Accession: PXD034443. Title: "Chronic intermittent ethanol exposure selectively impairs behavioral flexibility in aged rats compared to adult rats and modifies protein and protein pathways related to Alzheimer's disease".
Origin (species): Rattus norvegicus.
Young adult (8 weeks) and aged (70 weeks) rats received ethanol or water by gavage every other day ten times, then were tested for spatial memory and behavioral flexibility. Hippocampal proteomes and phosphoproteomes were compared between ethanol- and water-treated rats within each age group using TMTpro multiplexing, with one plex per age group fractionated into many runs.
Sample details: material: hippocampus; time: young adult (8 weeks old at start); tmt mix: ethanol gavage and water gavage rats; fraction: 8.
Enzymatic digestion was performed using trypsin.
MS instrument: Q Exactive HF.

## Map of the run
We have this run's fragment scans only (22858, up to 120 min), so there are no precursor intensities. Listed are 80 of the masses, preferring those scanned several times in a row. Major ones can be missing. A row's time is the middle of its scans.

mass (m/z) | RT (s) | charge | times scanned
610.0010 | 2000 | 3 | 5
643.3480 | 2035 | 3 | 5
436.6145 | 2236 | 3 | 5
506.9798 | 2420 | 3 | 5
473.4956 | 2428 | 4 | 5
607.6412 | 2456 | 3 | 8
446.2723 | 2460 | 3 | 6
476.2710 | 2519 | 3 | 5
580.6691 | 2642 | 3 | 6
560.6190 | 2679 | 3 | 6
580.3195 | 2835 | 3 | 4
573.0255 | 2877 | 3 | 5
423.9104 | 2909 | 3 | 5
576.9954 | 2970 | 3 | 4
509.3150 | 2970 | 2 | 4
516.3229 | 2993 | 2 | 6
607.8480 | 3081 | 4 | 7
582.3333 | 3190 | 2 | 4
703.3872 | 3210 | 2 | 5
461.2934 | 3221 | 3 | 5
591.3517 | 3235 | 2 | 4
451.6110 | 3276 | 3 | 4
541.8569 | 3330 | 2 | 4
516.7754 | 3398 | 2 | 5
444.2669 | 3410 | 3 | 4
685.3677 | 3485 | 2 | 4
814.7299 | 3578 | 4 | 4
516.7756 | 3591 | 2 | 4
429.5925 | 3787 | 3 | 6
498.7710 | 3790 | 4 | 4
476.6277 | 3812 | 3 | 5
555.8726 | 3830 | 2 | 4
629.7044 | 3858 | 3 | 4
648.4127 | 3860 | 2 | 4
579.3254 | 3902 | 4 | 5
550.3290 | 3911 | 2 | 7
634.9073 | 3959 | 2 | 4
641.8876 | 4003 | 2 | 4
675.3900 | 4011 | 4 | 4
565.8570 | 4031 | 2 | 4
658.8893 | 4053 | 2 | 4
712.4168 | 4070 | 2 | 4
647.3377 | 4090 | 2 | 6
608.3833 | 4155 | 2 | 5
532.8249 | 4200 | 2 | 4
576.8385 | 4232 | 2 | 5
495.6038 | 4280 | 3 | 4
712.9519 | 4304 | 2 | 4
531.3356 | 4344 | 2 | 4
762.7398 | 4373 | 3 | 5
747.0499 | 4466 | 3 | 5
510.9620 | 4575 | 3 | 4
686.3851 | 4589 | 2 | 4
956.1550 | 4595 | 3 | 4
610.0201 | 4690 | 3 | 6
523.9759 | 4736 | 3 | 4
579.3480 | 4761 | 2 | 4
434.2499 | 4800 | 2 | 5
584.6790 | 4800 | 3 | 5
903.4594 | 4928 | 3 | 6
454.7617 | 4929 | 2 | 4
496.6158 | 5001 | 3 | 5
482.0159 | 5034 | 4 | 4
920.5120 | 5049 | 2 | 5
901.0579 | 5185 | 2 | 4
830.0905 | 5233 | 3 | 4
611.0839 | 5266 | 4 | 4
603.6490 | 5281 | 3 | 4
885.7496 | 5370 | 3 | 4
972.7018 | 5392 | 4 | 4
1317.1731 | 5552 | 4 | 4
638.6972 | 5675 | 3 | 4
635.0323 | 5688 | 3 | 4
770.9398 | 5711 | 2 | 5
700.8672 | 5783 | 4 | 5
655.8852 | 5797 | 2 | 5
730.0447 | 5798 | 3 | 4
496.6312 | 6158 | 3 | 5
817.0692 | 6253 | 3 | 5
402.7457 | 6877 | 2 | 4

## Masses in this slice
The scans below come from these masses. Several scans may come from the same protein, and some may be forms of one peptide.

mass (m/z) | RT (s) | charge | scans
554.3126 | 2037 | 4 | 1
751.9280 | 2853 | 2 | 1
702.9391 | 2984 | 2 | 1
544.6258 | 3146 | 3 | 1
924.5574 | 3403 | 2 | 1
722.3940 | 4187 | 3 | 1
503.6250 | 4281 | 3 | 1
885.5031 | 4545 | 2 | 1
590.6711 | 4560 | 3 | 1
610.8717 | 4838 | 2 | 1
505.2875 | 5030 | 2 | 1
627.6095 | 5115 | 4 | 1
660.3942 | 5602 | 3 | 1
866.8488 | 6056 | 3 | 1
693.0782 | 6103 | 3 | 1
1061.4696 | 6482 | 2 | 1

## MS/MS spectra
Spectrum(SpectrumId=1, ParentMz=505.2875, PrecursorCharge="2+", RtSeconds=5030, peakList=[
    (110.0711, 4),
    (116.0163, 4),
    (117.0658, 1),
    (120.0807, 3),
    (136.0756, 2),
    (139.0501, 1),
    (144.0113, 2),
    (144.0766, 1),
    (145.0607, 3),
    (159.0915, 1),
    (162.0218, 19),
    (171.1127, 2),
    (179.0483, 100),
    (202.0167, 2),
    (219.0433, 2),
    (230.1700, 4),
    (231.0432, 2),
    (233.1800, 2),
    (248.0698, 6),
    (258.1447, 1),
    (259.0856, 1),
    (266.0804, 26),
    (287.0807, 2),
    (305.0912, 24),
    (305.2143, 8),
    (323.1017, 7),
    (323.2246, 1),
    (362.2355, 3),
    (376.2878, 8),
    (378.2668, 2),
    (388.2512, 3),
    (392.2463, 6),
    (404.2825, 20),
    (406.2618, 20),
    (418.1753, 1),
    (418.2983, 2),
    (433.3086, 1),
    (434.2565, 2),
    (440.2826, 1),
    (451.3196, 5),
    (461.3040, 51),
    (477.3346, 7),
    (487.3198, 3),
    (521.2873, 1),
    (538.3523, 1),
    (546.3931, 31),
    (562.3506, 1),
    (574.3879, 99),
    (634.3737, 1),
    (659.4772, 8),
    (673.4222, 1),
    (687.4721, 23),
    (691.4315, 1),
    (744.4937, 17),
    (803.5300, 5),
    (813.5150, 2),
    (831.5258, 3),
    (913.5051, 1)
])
Labelled peaks:
- 117.07: int(GS-CO)
- 145.06: int(GS)
- 171.11: int(GL)
- 179.05: y1
- 248.07: y2-H2O
- 258.14: int(IGS)
- 266.08: y2
- 305.09: y3-H2O
- 305.21: whole tag
- 323.10: y3
- 376.29: a1
- 404.28: b1
- 418.18: y4-H2O
- 433.31: a2
- 461.30: b2
- 546.39: a3
- 574.39: b3
- 659.48: a4
- 687.47: b4
- 744.49: b5
- 803.53: a6
- 813.52: b6-H2O
- 831.53: b6
Candidates:
* (+304.21)-VGLIGSC(+57.02) (0.98)
From: Aconitate hydratase, mitochondrial (Aco2, Q9ER34)

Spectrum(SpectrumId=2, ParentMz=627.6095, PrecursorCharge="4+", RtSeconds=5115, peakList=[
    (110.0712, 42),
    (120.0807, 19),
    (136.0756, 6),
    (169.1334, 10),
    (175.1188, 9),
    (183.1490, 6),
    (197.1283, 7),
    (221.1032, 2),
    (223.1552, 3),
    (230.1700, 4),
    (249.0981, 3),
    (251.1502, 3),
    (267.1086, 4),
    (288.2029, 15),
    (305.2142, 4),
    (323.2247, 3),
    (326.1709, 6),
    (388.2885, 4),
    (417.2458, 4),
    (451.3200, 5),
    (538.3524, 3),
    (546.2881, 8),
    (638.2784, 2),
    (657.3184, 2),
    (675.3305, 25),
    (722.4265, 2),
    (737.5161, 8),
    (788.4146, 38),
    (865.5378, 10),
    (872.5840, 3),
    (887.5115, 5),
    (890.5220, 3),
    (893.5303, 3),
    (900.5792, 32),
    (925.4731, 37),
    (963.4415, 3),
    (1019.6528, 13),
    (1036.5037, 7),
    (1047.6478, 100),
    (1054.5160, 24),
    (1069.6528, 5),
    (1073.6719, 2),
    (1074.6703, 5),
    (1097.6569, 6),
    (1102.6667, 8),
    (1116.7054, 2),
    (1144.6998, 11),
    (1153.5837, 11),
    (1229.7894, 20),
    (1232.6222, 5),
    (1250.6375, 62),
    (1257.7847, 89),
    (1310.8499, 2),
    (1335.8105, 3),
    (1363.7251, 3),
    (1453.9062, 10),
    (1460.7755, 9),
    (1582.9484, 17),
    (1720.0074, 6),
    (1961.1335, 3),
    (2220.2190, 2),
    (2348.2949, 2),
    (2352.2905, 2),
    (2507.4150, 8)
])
Labelled peaks:
- 110.07: immonium H
- 120.08: immonium F
- 136.08: immonium Y
- 169.13: int(PV-CO)
- 175.12: y1
- 197.13: int(PV)
- 223.16: int(HL-CO)
- 249.10: int(EH-H2O)
- 251.15: int(HL)
- 267.11: int(EH)
- 288.20: y2
- 305.21: whole tag
- 326.17: int(PVE)
- 417.25: y3
- 546.29: y4
- 657.32: y5-H2O
- 675.33: y5
- 737.52: b1
- 788.41: y6
- 872.58: a2
- 900.58: b2
- 925.47: y7
- 1019.65: a3
- 1036.50: y8-H2O
- 1047.65: b3
- 1054.52: y8
- 1116.71: a4
- 1144.70: b4
- 1153.58: y9
- 1229.79: a5
- 1232.62: y10-H2O
- 1250.64: y10
- 1257.78: b5
- 1363.73: y11
- 1453.91: b7
- 1460.78: y12
- 1582.95: b8
- 1720.01: b9
- 2220.22: b13
- 2507.42: prec
Candidates:
* (+304.21)-K(+304.21)YFPIPVEHLEEEIR (0.99)
From: Receptor-type tyrosine-protein phosphatase epsilon (Ptpre, B2GV87)

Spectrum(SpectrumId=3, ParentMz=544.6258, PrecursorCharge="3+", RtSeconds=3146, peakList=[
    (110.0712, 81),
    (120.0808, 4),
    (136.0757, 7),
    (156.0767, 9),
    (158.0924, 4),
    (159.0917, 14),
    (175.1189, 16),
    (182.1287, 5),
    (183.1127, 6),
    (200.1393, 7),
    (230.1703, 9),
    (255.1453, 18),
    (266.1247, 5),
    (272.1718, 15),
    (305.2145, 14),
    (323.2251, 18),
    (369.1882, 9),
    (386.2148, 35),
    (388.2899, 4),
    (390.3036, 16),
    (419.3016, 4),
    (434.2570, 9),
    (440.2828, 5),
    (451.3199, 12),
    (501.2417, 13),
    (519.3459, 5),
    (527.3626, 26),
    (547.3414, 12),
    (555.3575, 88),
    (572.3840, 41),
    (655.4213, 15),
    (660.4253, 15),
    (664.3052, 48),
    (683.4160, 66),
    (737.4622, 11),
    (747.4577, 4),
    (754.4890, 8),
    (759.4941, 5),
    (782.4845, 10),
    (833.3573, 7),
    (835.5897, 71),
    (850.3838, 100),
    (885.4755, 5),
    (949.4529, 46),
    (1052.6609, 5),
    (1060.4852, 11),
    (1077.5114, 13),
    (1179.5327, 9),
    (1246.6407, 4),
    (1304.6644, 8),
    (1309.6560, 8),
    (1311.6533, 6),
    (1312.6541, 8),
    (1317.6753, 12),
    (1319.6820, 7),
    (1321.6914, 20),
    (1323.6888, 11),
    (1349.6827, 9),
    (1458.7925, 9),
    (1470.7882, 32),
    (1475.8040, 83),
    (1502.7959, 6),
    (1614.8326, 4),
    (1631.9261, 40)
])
Labelled peaks:
- 110.07: immonium H
- 136.08: immonium Y
- 158.09: y1-NH3
- 159.09: immonium W
- 175.12: y1
- 255.15: y2-NH3
- 266.12: int(HQ)
- 272.17: y2
- 305.21: whole tag
- 369.19: y3-NH3
- 386.21: y3
- 390.30: a1
- 501.24: y4
- 527.36: a2
- 555.36: b2
- 655.42: a3
- 664.31: y5
- 683.42: b3
- 754.49: a4
- 782.48: b4
- 833.36: y6-NH3
- 850.38: y6
- 949.45: y7
- 1060.49: y8-NH3
- 1077.51: y8
Candidates:
* (+304.21)-LHQVWYDNPR (0.99)
From: Di-N-acetylchitobiase (Ctbs, Q01460)

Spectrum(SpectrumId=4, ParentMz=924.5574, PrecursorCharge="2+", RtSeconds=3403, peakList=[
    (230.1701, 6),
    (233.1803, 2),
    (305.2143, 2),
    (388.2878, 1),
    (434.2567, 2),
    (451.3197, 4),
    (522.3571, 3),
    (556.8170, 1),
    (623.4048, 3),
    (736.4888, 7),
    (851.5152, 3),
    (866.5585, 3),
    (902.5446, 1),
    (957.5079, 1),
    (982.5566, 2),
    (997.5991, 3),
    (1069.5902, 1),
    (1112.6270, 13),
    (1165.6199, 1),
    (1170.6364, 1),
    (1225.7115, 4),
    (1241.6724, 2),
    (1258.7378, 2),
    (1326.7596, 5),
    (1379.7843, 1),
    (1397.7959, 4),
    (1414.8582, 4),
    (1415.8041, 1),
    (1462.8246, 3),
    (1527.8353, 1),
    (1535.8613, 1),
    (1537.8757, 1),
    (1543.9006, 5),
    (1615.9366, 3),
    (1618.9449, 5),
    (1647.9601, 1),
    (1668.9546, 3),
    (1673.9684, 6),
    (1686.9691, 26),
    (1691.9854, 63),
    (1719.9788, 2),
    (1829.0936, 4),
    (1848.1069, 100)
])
Labelled peaks:
- 305.21: whole tag
- 434.26: b1
- 451.32: y1
- 522.36: y2
- 556.82: b4^2
- 623.40: y3
- 736.49: y4
- 851.52: y5
- 866.56: b2
- 982.56: y6
- 997.60: b3
- 1112.63: b4
- 1225.71: b5
- 1326.76: b6
- 1379.78: b7-H2O
- 1397.80: b7
- 1414.86: y7
- 1848.11: prec
Candidates:
* (+304.21)-EK(+304.21)MDLTAK(+304.21) (0.99)
From: Malate dehydrogenase, cytoplasmic (Mdh1, O88989)

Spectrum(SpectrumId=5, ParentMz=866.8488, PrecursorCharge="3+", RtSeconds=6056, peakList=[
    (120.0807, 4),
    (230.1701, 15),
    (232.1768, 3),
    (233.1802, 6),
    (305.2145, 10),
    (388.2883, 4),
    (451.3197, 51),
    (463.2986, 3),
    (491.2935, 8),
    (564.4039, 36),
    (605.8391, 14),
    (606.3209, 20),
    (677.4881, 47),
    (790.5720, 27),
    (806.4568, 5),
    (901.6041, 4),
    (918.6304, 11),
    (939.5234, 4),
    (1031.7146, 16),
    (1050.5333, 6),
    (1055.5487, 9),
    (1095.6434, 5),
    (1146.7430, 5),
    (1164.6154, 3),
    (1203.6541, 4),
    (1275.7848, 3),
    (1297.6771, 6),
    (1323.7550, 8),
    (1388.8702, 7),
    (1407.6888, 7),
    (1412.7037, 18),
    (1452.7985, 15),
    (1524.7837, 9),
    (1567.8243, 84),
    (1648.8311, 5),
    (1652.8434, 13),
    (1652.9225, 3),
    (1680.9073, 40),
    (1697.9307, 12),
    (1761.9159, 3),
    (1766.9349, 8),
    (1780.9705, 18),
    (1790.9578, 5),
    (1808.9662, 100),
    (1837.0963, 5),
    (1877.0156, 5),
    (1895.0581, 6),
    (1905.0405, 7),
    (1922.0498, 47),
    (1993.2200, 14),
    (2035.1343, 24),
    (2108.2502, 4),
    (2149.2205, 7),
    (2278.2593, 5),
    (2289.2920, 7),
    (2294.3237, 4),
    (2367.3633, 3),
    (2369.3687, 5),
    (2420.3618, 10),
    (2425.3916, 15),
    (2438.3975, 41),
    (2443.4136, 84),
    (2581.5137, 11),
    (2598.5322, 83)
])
Labelled peaks:
- 305.21: whole tag
- 451.32: y1
- 463.30: a1
- 491.29: b1
- 564.40: y2
- 605.84: b5^2
- 606.32: b2
- 677.49: y3
- 790.57: y4
- 901.60: y5-NH3
- 918.63: y5
- 1031.71: y6
- 1095.64: b4
- 1146.74: y7
- 1275.78: y8
- 1323.76: b6
- 1388.87: y9
- 1452.80: b7
- 1567.82: b8
- 1652.92: a9
- 1680.91: b9
- 1780.97: a10
- 1790.96: b10-H2O
- 1808.97: b10
- 1905.04: b11-NH3
- 1922.05: b11
- 1993.22: y12
- 2035.13: b12
- 2108.25: y13
- 2598.53: prec
Candidates:
* (+304.21)-WDGK(+304.21)DLEDLQILIK(+304.21) (0.99)
From: Aconitate hydratase, mitochondrial (Aco2, Q9ER34)

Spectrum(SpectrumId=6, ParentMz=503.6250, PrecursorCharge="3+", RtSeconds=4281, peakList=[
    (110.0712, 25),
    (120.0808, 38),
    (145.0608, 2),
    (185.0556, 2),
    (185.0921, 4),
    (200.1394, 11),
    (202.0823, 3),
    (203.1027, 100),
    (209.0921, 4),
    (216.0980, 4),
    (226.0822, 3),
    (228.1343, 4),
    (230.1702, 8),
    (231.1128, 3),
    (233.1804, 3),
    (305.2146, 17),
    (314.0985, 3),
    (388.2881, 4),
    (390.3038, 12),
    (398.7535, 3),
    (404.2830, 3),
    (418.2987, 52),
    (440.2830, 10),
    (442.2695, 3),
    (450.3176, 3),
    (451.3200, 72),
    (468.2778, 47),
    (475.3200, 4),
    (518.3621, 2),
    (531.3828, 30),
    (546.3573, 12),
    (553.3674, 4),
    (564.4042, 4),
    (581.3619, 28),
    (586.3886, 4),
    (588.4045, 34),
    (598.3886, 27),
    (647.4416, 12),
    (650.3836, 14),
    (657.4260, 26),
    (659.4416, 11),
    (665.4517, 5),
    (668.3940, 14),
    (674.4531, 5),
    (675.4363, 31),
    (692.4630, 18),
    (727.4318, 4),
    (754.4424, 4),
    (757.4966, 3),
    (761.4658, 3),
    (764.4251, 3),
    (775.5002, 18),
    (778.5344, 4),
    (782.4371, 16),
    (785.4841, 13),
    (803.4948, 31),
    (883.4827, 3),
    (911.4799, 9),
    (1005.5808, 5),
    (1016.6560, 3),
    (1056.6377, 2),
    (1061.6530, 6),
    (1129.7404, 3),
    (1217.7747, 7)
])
Labelled peaks:
- 120.08: immonium F
- 305.21: whole tag
- 440.28: a1
- 451.32: y1
- 468.28: b1
- 553.37: a2
- 581.36: b2
- 598.39: y2
- 650.38: b3-H2O
- 668.39: b3
- 727.43: y3
- 754.44: a4
- 764.43: b4-H2O
- 782.44: b4
- 883.48: a5
- 911.48: b5
Candidates:
* (+304.21)-YLSNEFK(+304.21) (0.99)
From: Calsyntenin-1 (Clstn1, Q6Q0N0)

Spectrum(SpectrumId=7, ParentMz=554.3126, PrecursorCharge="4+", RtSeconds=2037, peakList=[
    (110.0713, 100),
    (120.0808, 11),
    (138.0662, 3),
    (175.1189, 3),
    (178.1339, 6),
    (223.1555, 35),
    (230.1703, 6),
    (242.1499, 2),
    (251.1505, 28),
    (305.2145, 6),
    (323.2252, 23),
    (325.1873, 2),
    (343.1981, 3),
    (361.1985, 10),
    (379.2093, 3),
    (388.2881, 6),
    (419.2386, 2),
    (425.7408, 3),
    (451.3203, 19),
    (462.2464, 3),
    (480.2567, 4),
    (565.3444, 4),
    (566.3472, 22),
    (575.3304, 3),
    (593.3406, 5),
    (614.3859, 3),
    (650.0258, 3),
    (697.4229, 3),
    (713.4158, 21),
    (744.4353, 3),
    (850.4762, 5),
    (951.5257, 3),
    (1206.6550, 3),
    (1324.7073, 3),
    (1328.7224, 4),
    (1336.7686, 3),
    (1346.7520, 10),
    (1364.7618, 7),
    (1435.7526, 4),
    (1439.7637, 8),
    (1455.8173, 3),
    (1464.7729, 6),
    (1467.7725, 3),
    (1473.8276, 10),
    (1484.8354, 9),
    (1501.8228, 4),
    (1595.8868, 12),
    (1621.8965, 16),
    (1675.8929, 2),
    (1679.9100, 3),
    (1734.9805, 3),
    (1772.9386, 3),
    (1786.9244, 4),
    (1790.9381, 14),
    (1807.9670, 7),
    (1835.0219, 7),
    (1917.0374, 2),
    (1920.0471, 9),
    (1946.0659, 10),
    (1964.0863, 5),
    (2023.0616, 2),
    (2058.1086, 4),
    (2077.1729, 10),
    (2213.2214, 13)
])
Labelled peaks:
- 110.07: immonium H
- 120.08: immonium F
- 305.21: whole tag
- 325.19: int(LQT-H2O)
- 343.20: int(LQT)
- 425.74: y4^2
- 451.32: y1
- 480.26: int(QTLH)
- 566.35: y2
- 713.42: y3
- 850.48: y4
- 951.53: y5
- 1336.77: a10
- 1346.75: b10-H2O
- 1364.76: b10
- 1473.83: a11
- 1501.82: b11
Candidates:
* (+304.21)-HLQTLHGTATHFDK(+304.21) (0.90)
From: Receptor-type tyrosine-protein phosphatase epsilon (Ptpre, B2GV87)

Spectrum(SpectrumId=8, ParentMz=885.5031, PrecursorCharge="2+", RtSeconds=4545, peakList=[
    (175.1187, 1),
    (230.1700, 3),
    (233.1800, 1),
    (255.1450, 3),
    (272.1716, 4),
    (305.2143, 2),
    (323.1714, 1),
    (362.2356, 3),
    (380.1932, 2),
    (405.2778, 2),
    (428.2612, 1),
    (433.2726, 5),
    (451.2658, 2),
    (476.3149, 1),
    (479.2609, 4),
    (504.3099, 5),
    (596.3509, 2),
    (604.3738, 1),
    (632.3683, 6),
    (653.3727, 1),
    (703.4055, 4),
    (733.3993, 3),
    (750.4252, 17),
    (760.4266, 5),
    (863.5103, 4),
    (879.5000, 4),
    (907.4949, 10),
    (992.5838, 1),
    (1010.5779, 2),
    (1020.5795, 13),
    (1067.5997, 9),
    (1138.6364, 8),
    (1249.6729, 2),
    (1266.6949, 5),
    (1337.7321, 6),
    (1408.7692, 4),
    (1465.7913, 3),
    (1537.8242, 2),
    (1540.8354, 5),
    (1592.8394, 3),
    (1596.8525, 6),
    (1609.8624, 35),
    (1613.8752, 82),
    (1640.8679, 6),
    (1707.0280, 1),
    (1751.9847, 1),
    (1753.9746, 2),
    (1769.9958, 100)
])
Labelled peaks:
- 175.12: y1
- 255.15: y2-NH3
- 272.17: y2
- 305.21: whole tag
- 323.17: int(PGPA)
- 362.24: b1
- 380.19: int(PGPAG)
- 405.28: a2
- 428.26: y4
- 433.27: b2
- 476.31: a3
- 479.26: int(PGPAGV)
- 504.31: b3
- 596.35: y6
- 604.37: a4
- 632.37: b4
- 653.37: y7
- 703.41: b5
- 733.40: y8-NH3
- 750.43: y8
- 760.43: b6
- 863.51: y9
- 879.50: a7
- 907.49: b7
- 992.58: a8
- 1010.58: y10
- 1020.58: b8
- 1067.60: y11
- 1138.64: y12
- 1249.67: y13-NH3
- 1266.69: y13
- 1337.73: y14
- 1408.77: y15
- 1770.00: prec
Candidates:
* (+304.21)-GAAQAGFLPGPAGVPR (0.99)
From: Exocyst complex component 8 (Exoc8, O54924)

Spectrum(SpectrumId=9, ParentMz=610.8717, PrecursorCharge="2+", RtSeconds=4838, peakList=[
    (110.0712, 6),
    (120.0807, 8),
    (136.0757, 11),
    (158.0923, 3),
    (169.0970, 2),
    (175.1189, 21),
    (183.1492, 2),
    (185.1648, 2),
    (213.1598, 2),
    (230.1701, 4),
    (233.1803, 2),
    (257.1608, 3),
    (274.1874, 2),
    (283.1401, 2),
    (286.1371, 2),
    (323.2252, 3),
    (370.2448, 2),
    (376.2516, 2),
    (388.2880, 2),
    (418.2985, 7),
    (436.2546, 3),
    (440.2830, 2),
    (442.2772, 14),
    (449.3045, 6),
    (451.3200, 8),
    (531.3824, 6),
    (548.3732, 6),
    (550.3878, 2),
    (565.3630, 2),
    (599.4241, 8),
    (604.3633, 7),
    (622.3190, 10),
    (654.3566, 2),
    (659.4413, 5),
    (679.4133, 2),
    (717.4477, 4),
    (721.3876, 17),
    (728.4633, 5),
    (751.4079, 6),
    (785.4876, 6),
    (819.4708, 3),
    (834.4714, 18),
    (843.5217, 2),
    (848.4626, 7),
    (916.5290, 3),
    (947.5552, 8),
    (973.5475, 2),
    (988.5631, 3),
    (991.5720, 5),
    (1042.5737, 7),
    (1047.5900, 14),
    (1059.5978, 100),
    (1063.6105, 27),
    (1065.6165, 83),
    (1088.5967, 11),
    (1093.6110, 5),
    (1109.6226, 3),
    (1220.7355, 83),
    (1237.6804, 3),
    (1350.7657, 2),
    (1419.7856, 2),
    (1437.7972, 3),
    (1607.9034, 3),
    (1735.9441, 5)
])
Labelled peaks:
- 158.09: y1-NH3
- 175.12: y1
- 257.16: y2-NH3
- 274.19: y2
- 370.24: y3-NH3
- 436.25: b1
- 599.42: y5
- 622.32: b3
- 721.39: b4
- 728.46: y6
- 785.49: y7
- 834.47: b5
- 947.56: b6
- 1220.74: prec
Candidates:
* (+304.21)-MGEVLLVR (0.99)
From: Dihydrolipoyllysine-residue acetyltransferase component of pyruvate dehydrogenase complex, mitochondrial (Dlat, P08461)

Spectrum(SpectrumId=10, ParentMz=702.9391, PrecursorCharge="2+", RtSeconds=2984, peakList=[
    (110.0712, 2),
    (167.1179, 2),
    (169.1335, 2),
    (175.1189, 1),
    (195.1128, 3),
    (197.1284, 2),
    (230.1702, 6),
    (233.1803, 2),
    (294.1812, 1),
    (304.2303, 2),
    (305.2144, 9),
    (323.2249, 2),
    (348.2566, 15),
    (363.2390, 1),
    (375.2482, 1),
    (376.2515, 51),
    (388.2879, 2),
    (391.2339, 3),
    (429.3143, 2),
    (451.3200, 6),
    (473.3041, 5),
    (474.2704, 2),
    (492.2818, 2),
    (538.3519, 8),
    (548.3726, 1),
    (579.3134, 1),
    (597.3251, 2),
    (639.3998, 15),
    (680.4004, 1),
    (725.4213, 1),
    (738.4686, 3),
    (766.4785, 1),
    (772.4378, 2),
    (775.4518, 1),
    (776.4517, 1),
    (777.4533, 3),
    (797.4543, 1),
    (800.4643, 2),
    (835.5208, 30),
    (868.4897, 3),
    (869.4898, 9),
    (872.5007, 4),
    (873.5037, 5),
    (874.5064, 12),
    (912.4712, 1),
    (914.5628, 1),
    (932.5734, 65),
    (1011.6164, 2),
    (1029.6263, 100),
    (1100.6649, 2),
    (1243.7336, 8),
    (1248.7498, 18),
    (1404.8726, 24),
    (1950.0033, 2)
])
Labelled peaks:
- 167.12: int(PP-CO)
- 169.13: int(PV-CO)
- 195.11: int(PP)
- 197.13: int(PV)
- 294.18: int(PPV)
- 305.21: whole tag
- 348.26: a1
- 376.25: b1
- 391.23: int(PPPV)
- 451.32: y1
- 473.30: b2
- 492.28: int(PPPVT)
- 538.35: y2
- 579.31: int(PPPVTS)
- 639.40: y3
- 738.47: y4
- 766.48: b5
- 835.52: y5
- 914.56: y6-H2O
- 932.57: y6
- 1011.62: y7-H2O
- 1029.63: y7
- 1404.87: prec
Candidates:
* (+304.21)-APPPVTSK(+304.21) (0.99)
From: Exocyst complex component 8 (Exoc8, O54924)

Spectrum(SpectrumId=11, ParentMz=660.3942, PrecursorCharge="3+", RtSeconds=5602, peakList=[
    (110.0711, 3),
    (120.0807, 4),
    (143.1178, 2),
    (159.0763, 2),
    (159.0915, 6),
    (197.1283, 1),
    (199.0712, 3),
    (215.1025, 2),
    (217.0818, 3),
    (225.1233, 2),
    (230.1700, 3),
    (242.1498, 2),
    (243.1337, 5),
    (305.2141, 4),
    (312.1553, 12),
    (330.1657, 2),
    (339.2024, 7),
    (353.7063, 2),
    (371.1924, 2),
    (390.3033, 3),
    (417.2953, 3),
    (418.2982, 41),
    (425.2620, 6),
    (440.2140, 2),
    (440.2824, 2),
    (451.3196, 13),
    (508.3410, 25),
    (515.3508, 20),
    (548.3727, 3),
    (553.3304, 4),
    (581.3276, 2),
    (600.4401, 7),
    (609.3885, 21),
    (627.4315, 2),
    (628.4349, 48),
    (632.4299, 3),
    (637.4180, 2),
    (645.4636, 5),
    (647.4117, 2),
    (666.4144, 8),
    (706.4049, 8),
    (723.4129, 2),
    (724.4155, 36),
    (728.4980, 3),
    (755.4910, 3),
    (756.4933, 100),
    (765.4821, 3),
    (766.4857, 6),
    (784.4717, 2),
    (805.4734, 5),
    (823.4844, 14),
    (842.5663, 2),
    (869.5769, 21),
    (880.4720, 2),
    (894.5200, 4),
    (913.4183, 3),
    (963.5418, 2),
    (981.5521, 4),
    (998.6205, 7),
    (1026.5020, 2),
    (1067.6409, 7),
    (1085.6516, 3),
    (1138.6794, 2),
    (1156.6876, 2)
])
Labelled peaks:
- 159.08: int(SA)
- 199.07: int(ES-H2O)
- 215.10: int(VD)
- 217.08: int(ES)
- 225.12: int(LE-H2O)
- 242.15: int(IQ)
- 243.13: int(LE)
- 305.21: whole tag
- 312.16: int(LES-H2O)
- 330.17: int(LES)
- 339.20: int(PIQ)
- 353.71: y4-H2O^2
- 371.19: int(QLE)
- 390.30: a1
- 418.30: b1
- 451.32: y1
- 508.34: y2
- 515.35: b2
- 581.33: int(PIQLE)
- 600.44: a3
- 609.39: y3
- 628.43: b3
- 706.40: y4-H2O
- 724.42: y4
- 728.50: a4
- 756.49: b4
- 805.47: y5-H2O
- 823.48: y5
- 869.58: b5
- 894.52: y6
- 963.54: y7-H2O
- 981.55: y7
- 998.62: b6
- 1067.64: b7-H2O
- 1085.65: b7
- 1138.68: b8-H2O
- 1156.69: b8
Candidates:
* (+304.21)-LPIQLESAVDTGK(+304.21) (0.99)
From: Muscarinic acetylcholine receptor M3 (Chrm3, P08483)

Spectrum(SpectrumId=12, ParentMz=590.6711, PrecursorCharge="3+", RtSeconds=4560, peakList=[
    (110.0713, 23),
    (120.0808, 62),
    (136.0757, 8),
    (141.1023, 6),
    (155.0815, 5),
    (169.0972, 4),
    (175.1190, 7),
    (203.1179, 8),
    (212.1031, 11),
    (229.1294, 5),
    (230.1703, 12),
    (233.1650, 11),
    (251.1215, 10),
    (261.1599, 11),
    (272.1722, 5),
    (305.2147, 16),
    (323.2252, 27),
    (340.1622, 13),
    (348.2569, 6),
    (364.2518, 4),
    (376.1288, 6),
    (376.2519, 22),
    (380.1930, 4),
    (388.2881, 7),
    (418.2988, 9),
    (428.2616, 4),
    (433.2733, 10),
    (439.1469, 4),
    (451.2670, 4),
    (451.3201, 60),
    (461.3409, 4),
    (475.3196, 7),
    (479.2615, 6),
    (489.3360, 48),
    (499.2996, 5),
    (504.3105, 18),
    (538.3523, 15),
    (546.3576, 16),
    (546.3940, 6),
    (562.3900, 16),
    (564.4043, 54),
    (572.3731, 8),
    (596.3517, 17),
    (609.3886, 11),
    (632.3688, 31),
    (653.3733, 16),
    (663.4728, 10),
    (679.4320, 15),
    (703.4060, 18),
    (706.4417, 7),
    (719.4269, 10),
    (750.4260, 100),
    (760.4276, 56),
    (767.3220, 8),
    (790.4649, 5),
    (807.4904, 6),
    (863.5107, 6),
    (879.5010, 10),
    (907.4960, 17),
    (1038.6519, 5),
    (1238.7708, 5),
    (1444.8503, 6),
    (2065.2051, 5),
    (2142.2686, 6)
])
The same neutral mass as scan 8, at another charge and at about the same time. The peaks in common include that scan's b7, y1, y2, y4, y6, y7, y8 and y9.
Labelled peaks:
- 120.08: immonium F
- 175.12: y1
- 272.17: y2
- 305.21: whole tag
- 380.19: int(PGPAG)
- 428.26: y4
- 433.27: b2
- 479.26: int(PGPAGV)
- 499.30: y5
- 504.31: b3
- 596.35: y6
- 632.37: b4
- 653.37: y7
- 703.41: b5
- 750.43: y8
- 760.43: b6
- 863.51: y9
- 879.50: a7
- 907.50: b7
Candidates:
* (+304.21)-GAAQAGFLPGPAGVPR (0.98)
From: Exocyst complex component 8 (Exoc8, O54924)

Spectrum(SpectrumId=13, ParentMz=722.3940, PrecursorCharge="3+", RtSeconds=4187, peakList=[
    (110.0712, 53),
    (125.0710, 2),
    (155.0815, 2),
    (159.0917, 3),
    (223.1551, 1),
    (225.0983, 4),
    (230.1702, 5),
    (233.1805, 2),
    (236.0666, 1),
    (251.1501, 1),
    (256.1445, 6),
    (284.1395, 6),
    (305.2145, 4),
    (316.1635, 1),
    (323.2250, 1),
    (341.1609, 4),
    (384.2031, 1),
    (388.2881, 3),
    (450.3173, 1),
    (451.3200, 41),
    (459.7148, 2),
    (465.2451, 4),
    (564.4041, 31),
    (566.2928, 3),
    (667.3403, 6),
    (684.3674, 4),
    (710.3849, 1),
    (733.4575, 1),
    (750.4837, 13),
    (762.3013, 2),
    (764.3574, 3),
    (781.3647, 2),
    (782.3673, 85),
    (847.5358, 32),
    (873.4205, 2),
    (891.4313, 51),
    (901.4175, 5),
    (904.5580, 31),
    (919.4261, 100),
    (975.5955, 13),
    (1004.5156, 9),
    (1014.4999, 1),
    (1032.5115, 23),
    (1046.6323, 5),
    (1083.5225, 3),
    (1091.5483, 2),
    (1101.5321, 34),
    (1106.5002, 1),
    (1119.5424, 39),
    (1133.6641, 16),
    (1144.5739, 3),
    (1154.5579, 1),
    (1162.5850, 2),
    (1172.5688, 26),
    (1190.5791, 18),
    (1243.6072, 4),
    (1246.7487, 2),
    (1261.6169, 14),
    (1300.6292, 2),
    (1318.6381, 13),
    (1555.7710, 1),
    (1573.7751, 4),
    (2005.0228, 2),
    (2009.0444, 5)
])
Labelled peaks:
- 110.07: immonium H
- 155.08: int(GP)
- 159.09: immonium W
- 223.16: int(HI-CO)
- 251.15: int(HI)
- 256.14: int(PW-CO)
- 284.14: int(PW)
- 305.21: whole tag
- 341.16: int(GPW)
- 451.32: y1
- 465.25: b1
- 564.40: y2
- 566.29: b2
- 667.34: b3
- 733.46: y3-NH3
- 750.48: y3
- 764.36: b4-H2O
- 782.37: b4
- 847.54: y4
- 891.43: a5
- 901.42: b5-H2O
- 904.56: y5
- 919.43: b5
- 975.60: y6
- 1004.52: a6
- 1014.50: b6-H2O
- 1032.51: b6
- 1046.63: y7
- 1091.55: a7
- 1101.53: b7-H2O
- 1119.54: b7
- 1133.66: y8
- 1162.59: a8
- 1172.57: b8-H2O
- 1190.58: b8
- 1243.61: b9-H2O
- 1246.75: y9
- 1261.62: b9
- 1300.63: b10-H2O
- 1318.64: b10
Candidates:
* (+304.21)-C(+57.02)TTDHISAAGPWLK(+304.21) (0.99)
From: Aconitate hydratase, mitochondrial (Aco2, Q9ER34)

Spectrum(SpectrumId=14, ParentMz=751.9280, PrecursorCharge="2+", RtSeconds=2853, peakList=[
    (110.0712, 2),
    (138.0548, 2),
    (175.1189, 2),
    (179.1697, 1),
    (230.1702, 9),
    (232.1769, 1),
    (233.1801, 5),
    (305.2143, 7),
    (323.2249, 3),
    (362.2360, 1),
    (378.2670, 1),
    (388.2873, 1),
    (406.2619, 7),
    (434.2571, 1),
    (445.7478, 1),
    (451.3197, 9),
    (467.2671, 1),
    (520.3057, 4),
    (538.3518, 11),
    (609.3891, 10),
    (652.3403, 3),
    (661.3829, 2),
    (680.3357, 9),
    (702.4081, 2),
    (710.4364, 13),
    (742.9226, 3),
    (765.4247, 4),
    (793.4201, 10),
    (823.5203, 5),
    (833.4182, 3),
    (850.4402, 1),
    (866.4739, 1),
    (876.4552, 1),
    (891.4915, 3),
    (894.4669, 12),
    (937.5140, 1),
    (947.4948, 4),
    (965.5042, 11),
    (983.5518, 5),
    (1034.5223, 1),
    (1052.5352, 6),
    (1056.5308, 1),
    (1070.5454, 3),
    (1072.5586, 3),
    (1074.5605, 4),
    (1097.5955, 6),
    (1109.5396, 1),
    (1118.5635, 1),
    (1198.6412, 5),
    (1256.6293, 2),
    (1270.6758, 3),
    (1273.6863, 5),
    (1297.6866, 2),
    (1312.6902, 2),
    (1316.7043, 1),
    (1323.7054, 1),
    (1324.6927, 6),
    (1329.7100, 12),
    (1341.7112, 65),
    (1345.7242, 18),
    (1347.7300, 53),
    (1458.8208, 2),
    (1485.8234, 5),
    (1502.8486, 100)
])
Labelled peaks:
- 305.21: whole tag
- 378.27: a1
- 406.26: b1
- 451.32: y1
- 520.31: b2
- 538.35: y2
- 609.39: y3
- 652.34: a3
- 680.34: b3
- 710.44: y4
- 742.92: prec-H2O^2
- 765.42: a4
- 793.42: b4
- 823.52: y5
- 866.47: a5
- 876.46: b5-H2O
- 894.47: b5
- 937.51: a6
- 947.49: b6-H2O
- 965.50: b6
- 983.55: y6
- 1034.52: b7-H2O
- 1052.54: b7
- 1097.60: y7
- 1502.85: prec
Candidates:
* (+304.21)-TNC(+57.02)LTASK(+304.21) (0.99)
From: Malate dehydrogenase, cytoplasmic (Mdh1, O88989)

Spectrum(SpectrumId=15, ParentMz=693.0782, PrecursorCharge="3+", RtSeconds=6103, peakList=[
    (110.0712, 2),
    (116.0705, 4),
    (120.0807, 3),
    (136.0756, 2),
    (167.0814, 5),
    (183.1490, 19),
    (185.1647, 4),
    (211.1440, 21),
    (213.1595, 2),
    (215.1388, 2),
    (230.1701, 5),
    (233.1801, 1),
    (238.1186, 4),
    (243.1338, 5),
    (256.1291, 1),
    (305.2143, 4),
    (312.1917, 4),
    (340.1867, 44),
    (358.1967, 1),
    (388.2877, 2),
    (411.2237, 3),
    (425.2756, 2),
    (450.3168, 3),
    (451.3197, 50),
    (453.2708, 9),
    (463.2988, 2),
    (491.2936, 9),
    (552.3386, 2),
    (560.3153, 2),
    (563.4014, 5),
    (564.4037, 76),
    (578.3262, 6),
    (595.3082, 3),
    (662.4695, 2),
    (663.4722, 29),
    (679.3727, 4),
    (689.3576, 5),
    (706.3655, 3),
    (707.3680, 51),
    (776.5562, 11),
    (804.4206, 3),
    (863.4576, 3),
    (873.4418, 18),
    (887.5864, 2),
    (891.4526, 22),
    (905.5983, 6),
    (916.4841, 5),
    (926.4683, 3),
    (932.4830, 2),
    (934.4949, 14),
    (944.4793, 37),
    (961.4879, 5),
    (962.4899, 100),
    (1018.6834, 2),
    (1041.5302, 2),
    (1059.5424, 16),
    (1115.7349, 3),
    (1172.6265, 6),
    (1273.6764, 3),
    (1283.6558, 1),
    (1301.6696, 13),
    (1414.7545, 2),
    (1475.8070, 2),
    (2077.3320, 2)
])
Labelled peaks:
- 183.15: int(PL-CO)
- 185.16: int(LV-CO)
- 211.14: int(PL)
- 213.16: int(LV)
- 215.14: int(LE-CO)
- 238.12: int(PSA-H2O)
- 243.13: int(LE)
- 256.13: int(PSA)
- 305.21: whole tag
- 340.19: int(PLE)
- 411.22: int(APLE)
- 451.32: y1
- 453.27: int(PLEL)
- 463.30: a1
- 491.29: b1
- 552.34: int(PLELV)
- 560.32: b2-H2O
- 564.40: y2
- 578.33: b2
- 595.31: int(PSAPLE)
- 663.47: y3
- 679.37: a3
- 689.36: b3-H2O
- 707.37: b3
- 776.56: y4
- 804.42: b4
- 863.46: a5
- 873.44: b5-H2O
- 887.59: y5-H2O
- 891.45: b5
- 905.60: y5
- 934.49: a6
- 944.48: b6-H2O
- 962.49: b6
- 1018.68: y6
- 1041.53: b7-H2O
- 1059.54: b7
- 1115.73: y7
- 1172.63: b8
- 1273.68: a9
- 1283.66: b9-H2O
- 1301.67: b9
- 1414.75: b10
Candidates:
* (+304.21)-WSEPSAPLELVIK(+304.21) (0.99)
From: Immunoglobulin superfamily member 1 (Igsf1, Q925N6)

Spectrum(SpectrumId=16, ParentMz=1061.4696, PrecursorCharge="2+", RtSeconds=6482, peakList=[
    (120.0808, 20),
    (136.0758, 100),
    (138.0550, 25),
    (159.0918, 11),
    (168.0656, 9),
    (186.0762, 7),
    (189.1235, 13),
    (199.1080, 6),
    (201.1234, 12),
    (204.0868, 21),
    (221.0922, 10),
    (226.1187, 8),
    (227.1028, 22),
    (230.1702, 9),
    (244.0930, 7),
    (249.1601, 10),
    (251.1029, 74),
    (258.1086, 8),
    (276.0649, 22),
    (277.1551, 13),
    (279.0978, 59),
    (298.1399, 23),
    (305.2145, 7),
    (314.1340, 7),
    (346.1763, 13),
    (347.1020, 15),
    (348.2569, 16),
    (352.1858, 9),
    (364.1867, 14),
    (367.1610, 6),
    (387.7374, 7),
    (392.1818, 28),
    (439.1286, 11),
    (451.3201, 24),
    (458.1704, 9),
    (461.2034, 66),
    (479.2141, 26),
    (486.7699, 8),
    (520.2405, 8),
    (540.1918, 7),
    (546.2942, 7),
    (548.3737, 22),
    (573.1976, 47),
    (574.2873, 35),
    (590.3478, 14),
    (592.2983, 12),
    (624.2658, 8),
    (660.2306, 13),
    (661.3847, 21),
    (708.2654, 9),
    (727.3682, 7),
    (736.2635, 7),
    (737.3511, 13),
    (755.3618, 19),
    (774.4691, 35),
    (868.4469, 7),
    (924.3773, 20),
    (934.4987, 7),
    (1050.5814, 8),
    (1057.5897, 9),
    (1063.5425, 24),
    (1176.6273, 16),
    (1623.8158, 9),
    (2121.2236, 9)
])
Labelled peaks:
- 136.08: immonium Y
- 189.12: y2
- 199.11: int(PE-CO)
- 201.12: int(LS)
- 221.09: int(YG)
- 227.10: int(PE)
- 244.09: int(QD)
- 249.16: int(YL-CO)
- 251.10: a2
- 276.06: int(C(+57.02)D)
- 277.16: int(YL)
- 279.10: b2
- 298.14: int(PEA)
- 314.13: int(SPE)
- 347.10: int(AC(+57.02)D)
- 352.19: y3
- 364.19: a3
- 392.18: b3
- 439.13: int(C(+57.02)DY)
- 458.17: int(PEAC(+57.02))
- 461.20: b4-H2O
- 479.21: b4
- 520.24: int(YLQD)
- 573.20: int(PEAC(+57.02)D)
- 574.29: b5-H2O
- 592.30: b5
- 727.37: a6
- 736.26: int(PEAC(+57.02)DY)
- 737.35: b6-H2O
- 755.36: b6
- 868.45: b7
- 924.38: y8
Candidates:
* DYLSLYLQDSPEAC(+57.02)DYGL (0.99)
From: Glutathione S-transferase omega-1 (Gsto1, Q9Z339)

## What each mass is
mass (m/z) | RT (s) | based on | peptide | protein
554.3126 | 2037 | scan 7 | (+304.21)-HLQTLHGTATHFDK(+304.21) | Ptpre
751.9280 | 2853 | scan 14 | (+304.21)-TNC(+57.02)LTASK(+304.21) | Mdh1
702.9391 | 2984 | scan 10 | (+304.21)-APPPVTSK(+304.21) | Exoc8
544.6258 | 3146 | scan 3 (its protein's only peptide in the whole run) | (+304.21)-LHQVWYDNPR | Ctbs (rests on one peptide)
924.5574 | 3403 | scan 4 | (+304.21)-EK(+304.21)MDLTAK(+304.21) | Mdh1
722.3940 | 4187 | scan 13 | (+304.21)-C(+57.02)TTDHISAAGPWLK(+304.21) | Aco2
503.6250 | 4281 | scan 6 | (+304.21)-YLSNEFK(+304.21) | Clstn1
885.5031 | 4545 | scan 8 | (+304.21)-GAAQAGFLPGPAGVPR | Exoc8
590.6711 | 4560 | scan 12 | (+304.21)-GAAQAGFLPGPAGVPR | Exoc8
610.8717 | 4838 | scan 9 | (+304.21)-MGEVLLVR | Dlat
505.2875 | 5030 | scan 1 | (+304.21)-VGLIGSC(+57.02) | Aco2
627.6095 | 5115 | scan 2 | (+304.21)-K(+304.21)YFPIPVEHLEEEIR | Ptpre
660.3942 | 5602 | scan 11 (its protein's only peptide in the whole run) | (+304.21)-LPIQLESAVDTGK(+304.21) | Chrm3 (rests on one peptide)
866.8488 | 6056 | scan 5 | (+304.21)-WDGK(+304.21)DLEDLQILIK(+304.21) | Aco2
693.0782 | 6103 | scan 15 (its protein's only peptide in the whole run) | (+304.21)-WSEPSAPLELVIK(+304.21) | Igsf1 (rests on one peptide)
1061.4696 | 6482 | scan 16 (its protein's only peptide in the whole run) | DYLSLYLQDSPEAC(+57.02)DYGL | Gsto1 (rests on one peptide)

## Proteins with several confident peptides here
- Scans 1, 5 and 13: 3 peptides of Aconitate hydratase, mitochondrial (Aco2, Q9ER34). These scans cover residues 379-385, 574-587 and 592-605 of its 780 residues.
- Scans 2 and 7: 2 peptides of Receptor-type tyrosine-protein phosphatase epsilon (Ptpre, B2GV87). These scans cover residues 110-124 and 409-422 of its 699 residues.
- Scans 4 and 14: 2 peptides of Malate dehydrogenase, cytoplasmic (Mdh1, O88989). These scans cover residues 135-142 and 311-318 of its 334 residues.
- Scans 8, 10 and 12: 2 peptides of Exocyst complex component 8 (Exoc8, O54924). These scans cover residues 124-139 and 291-298 of its 716 residues.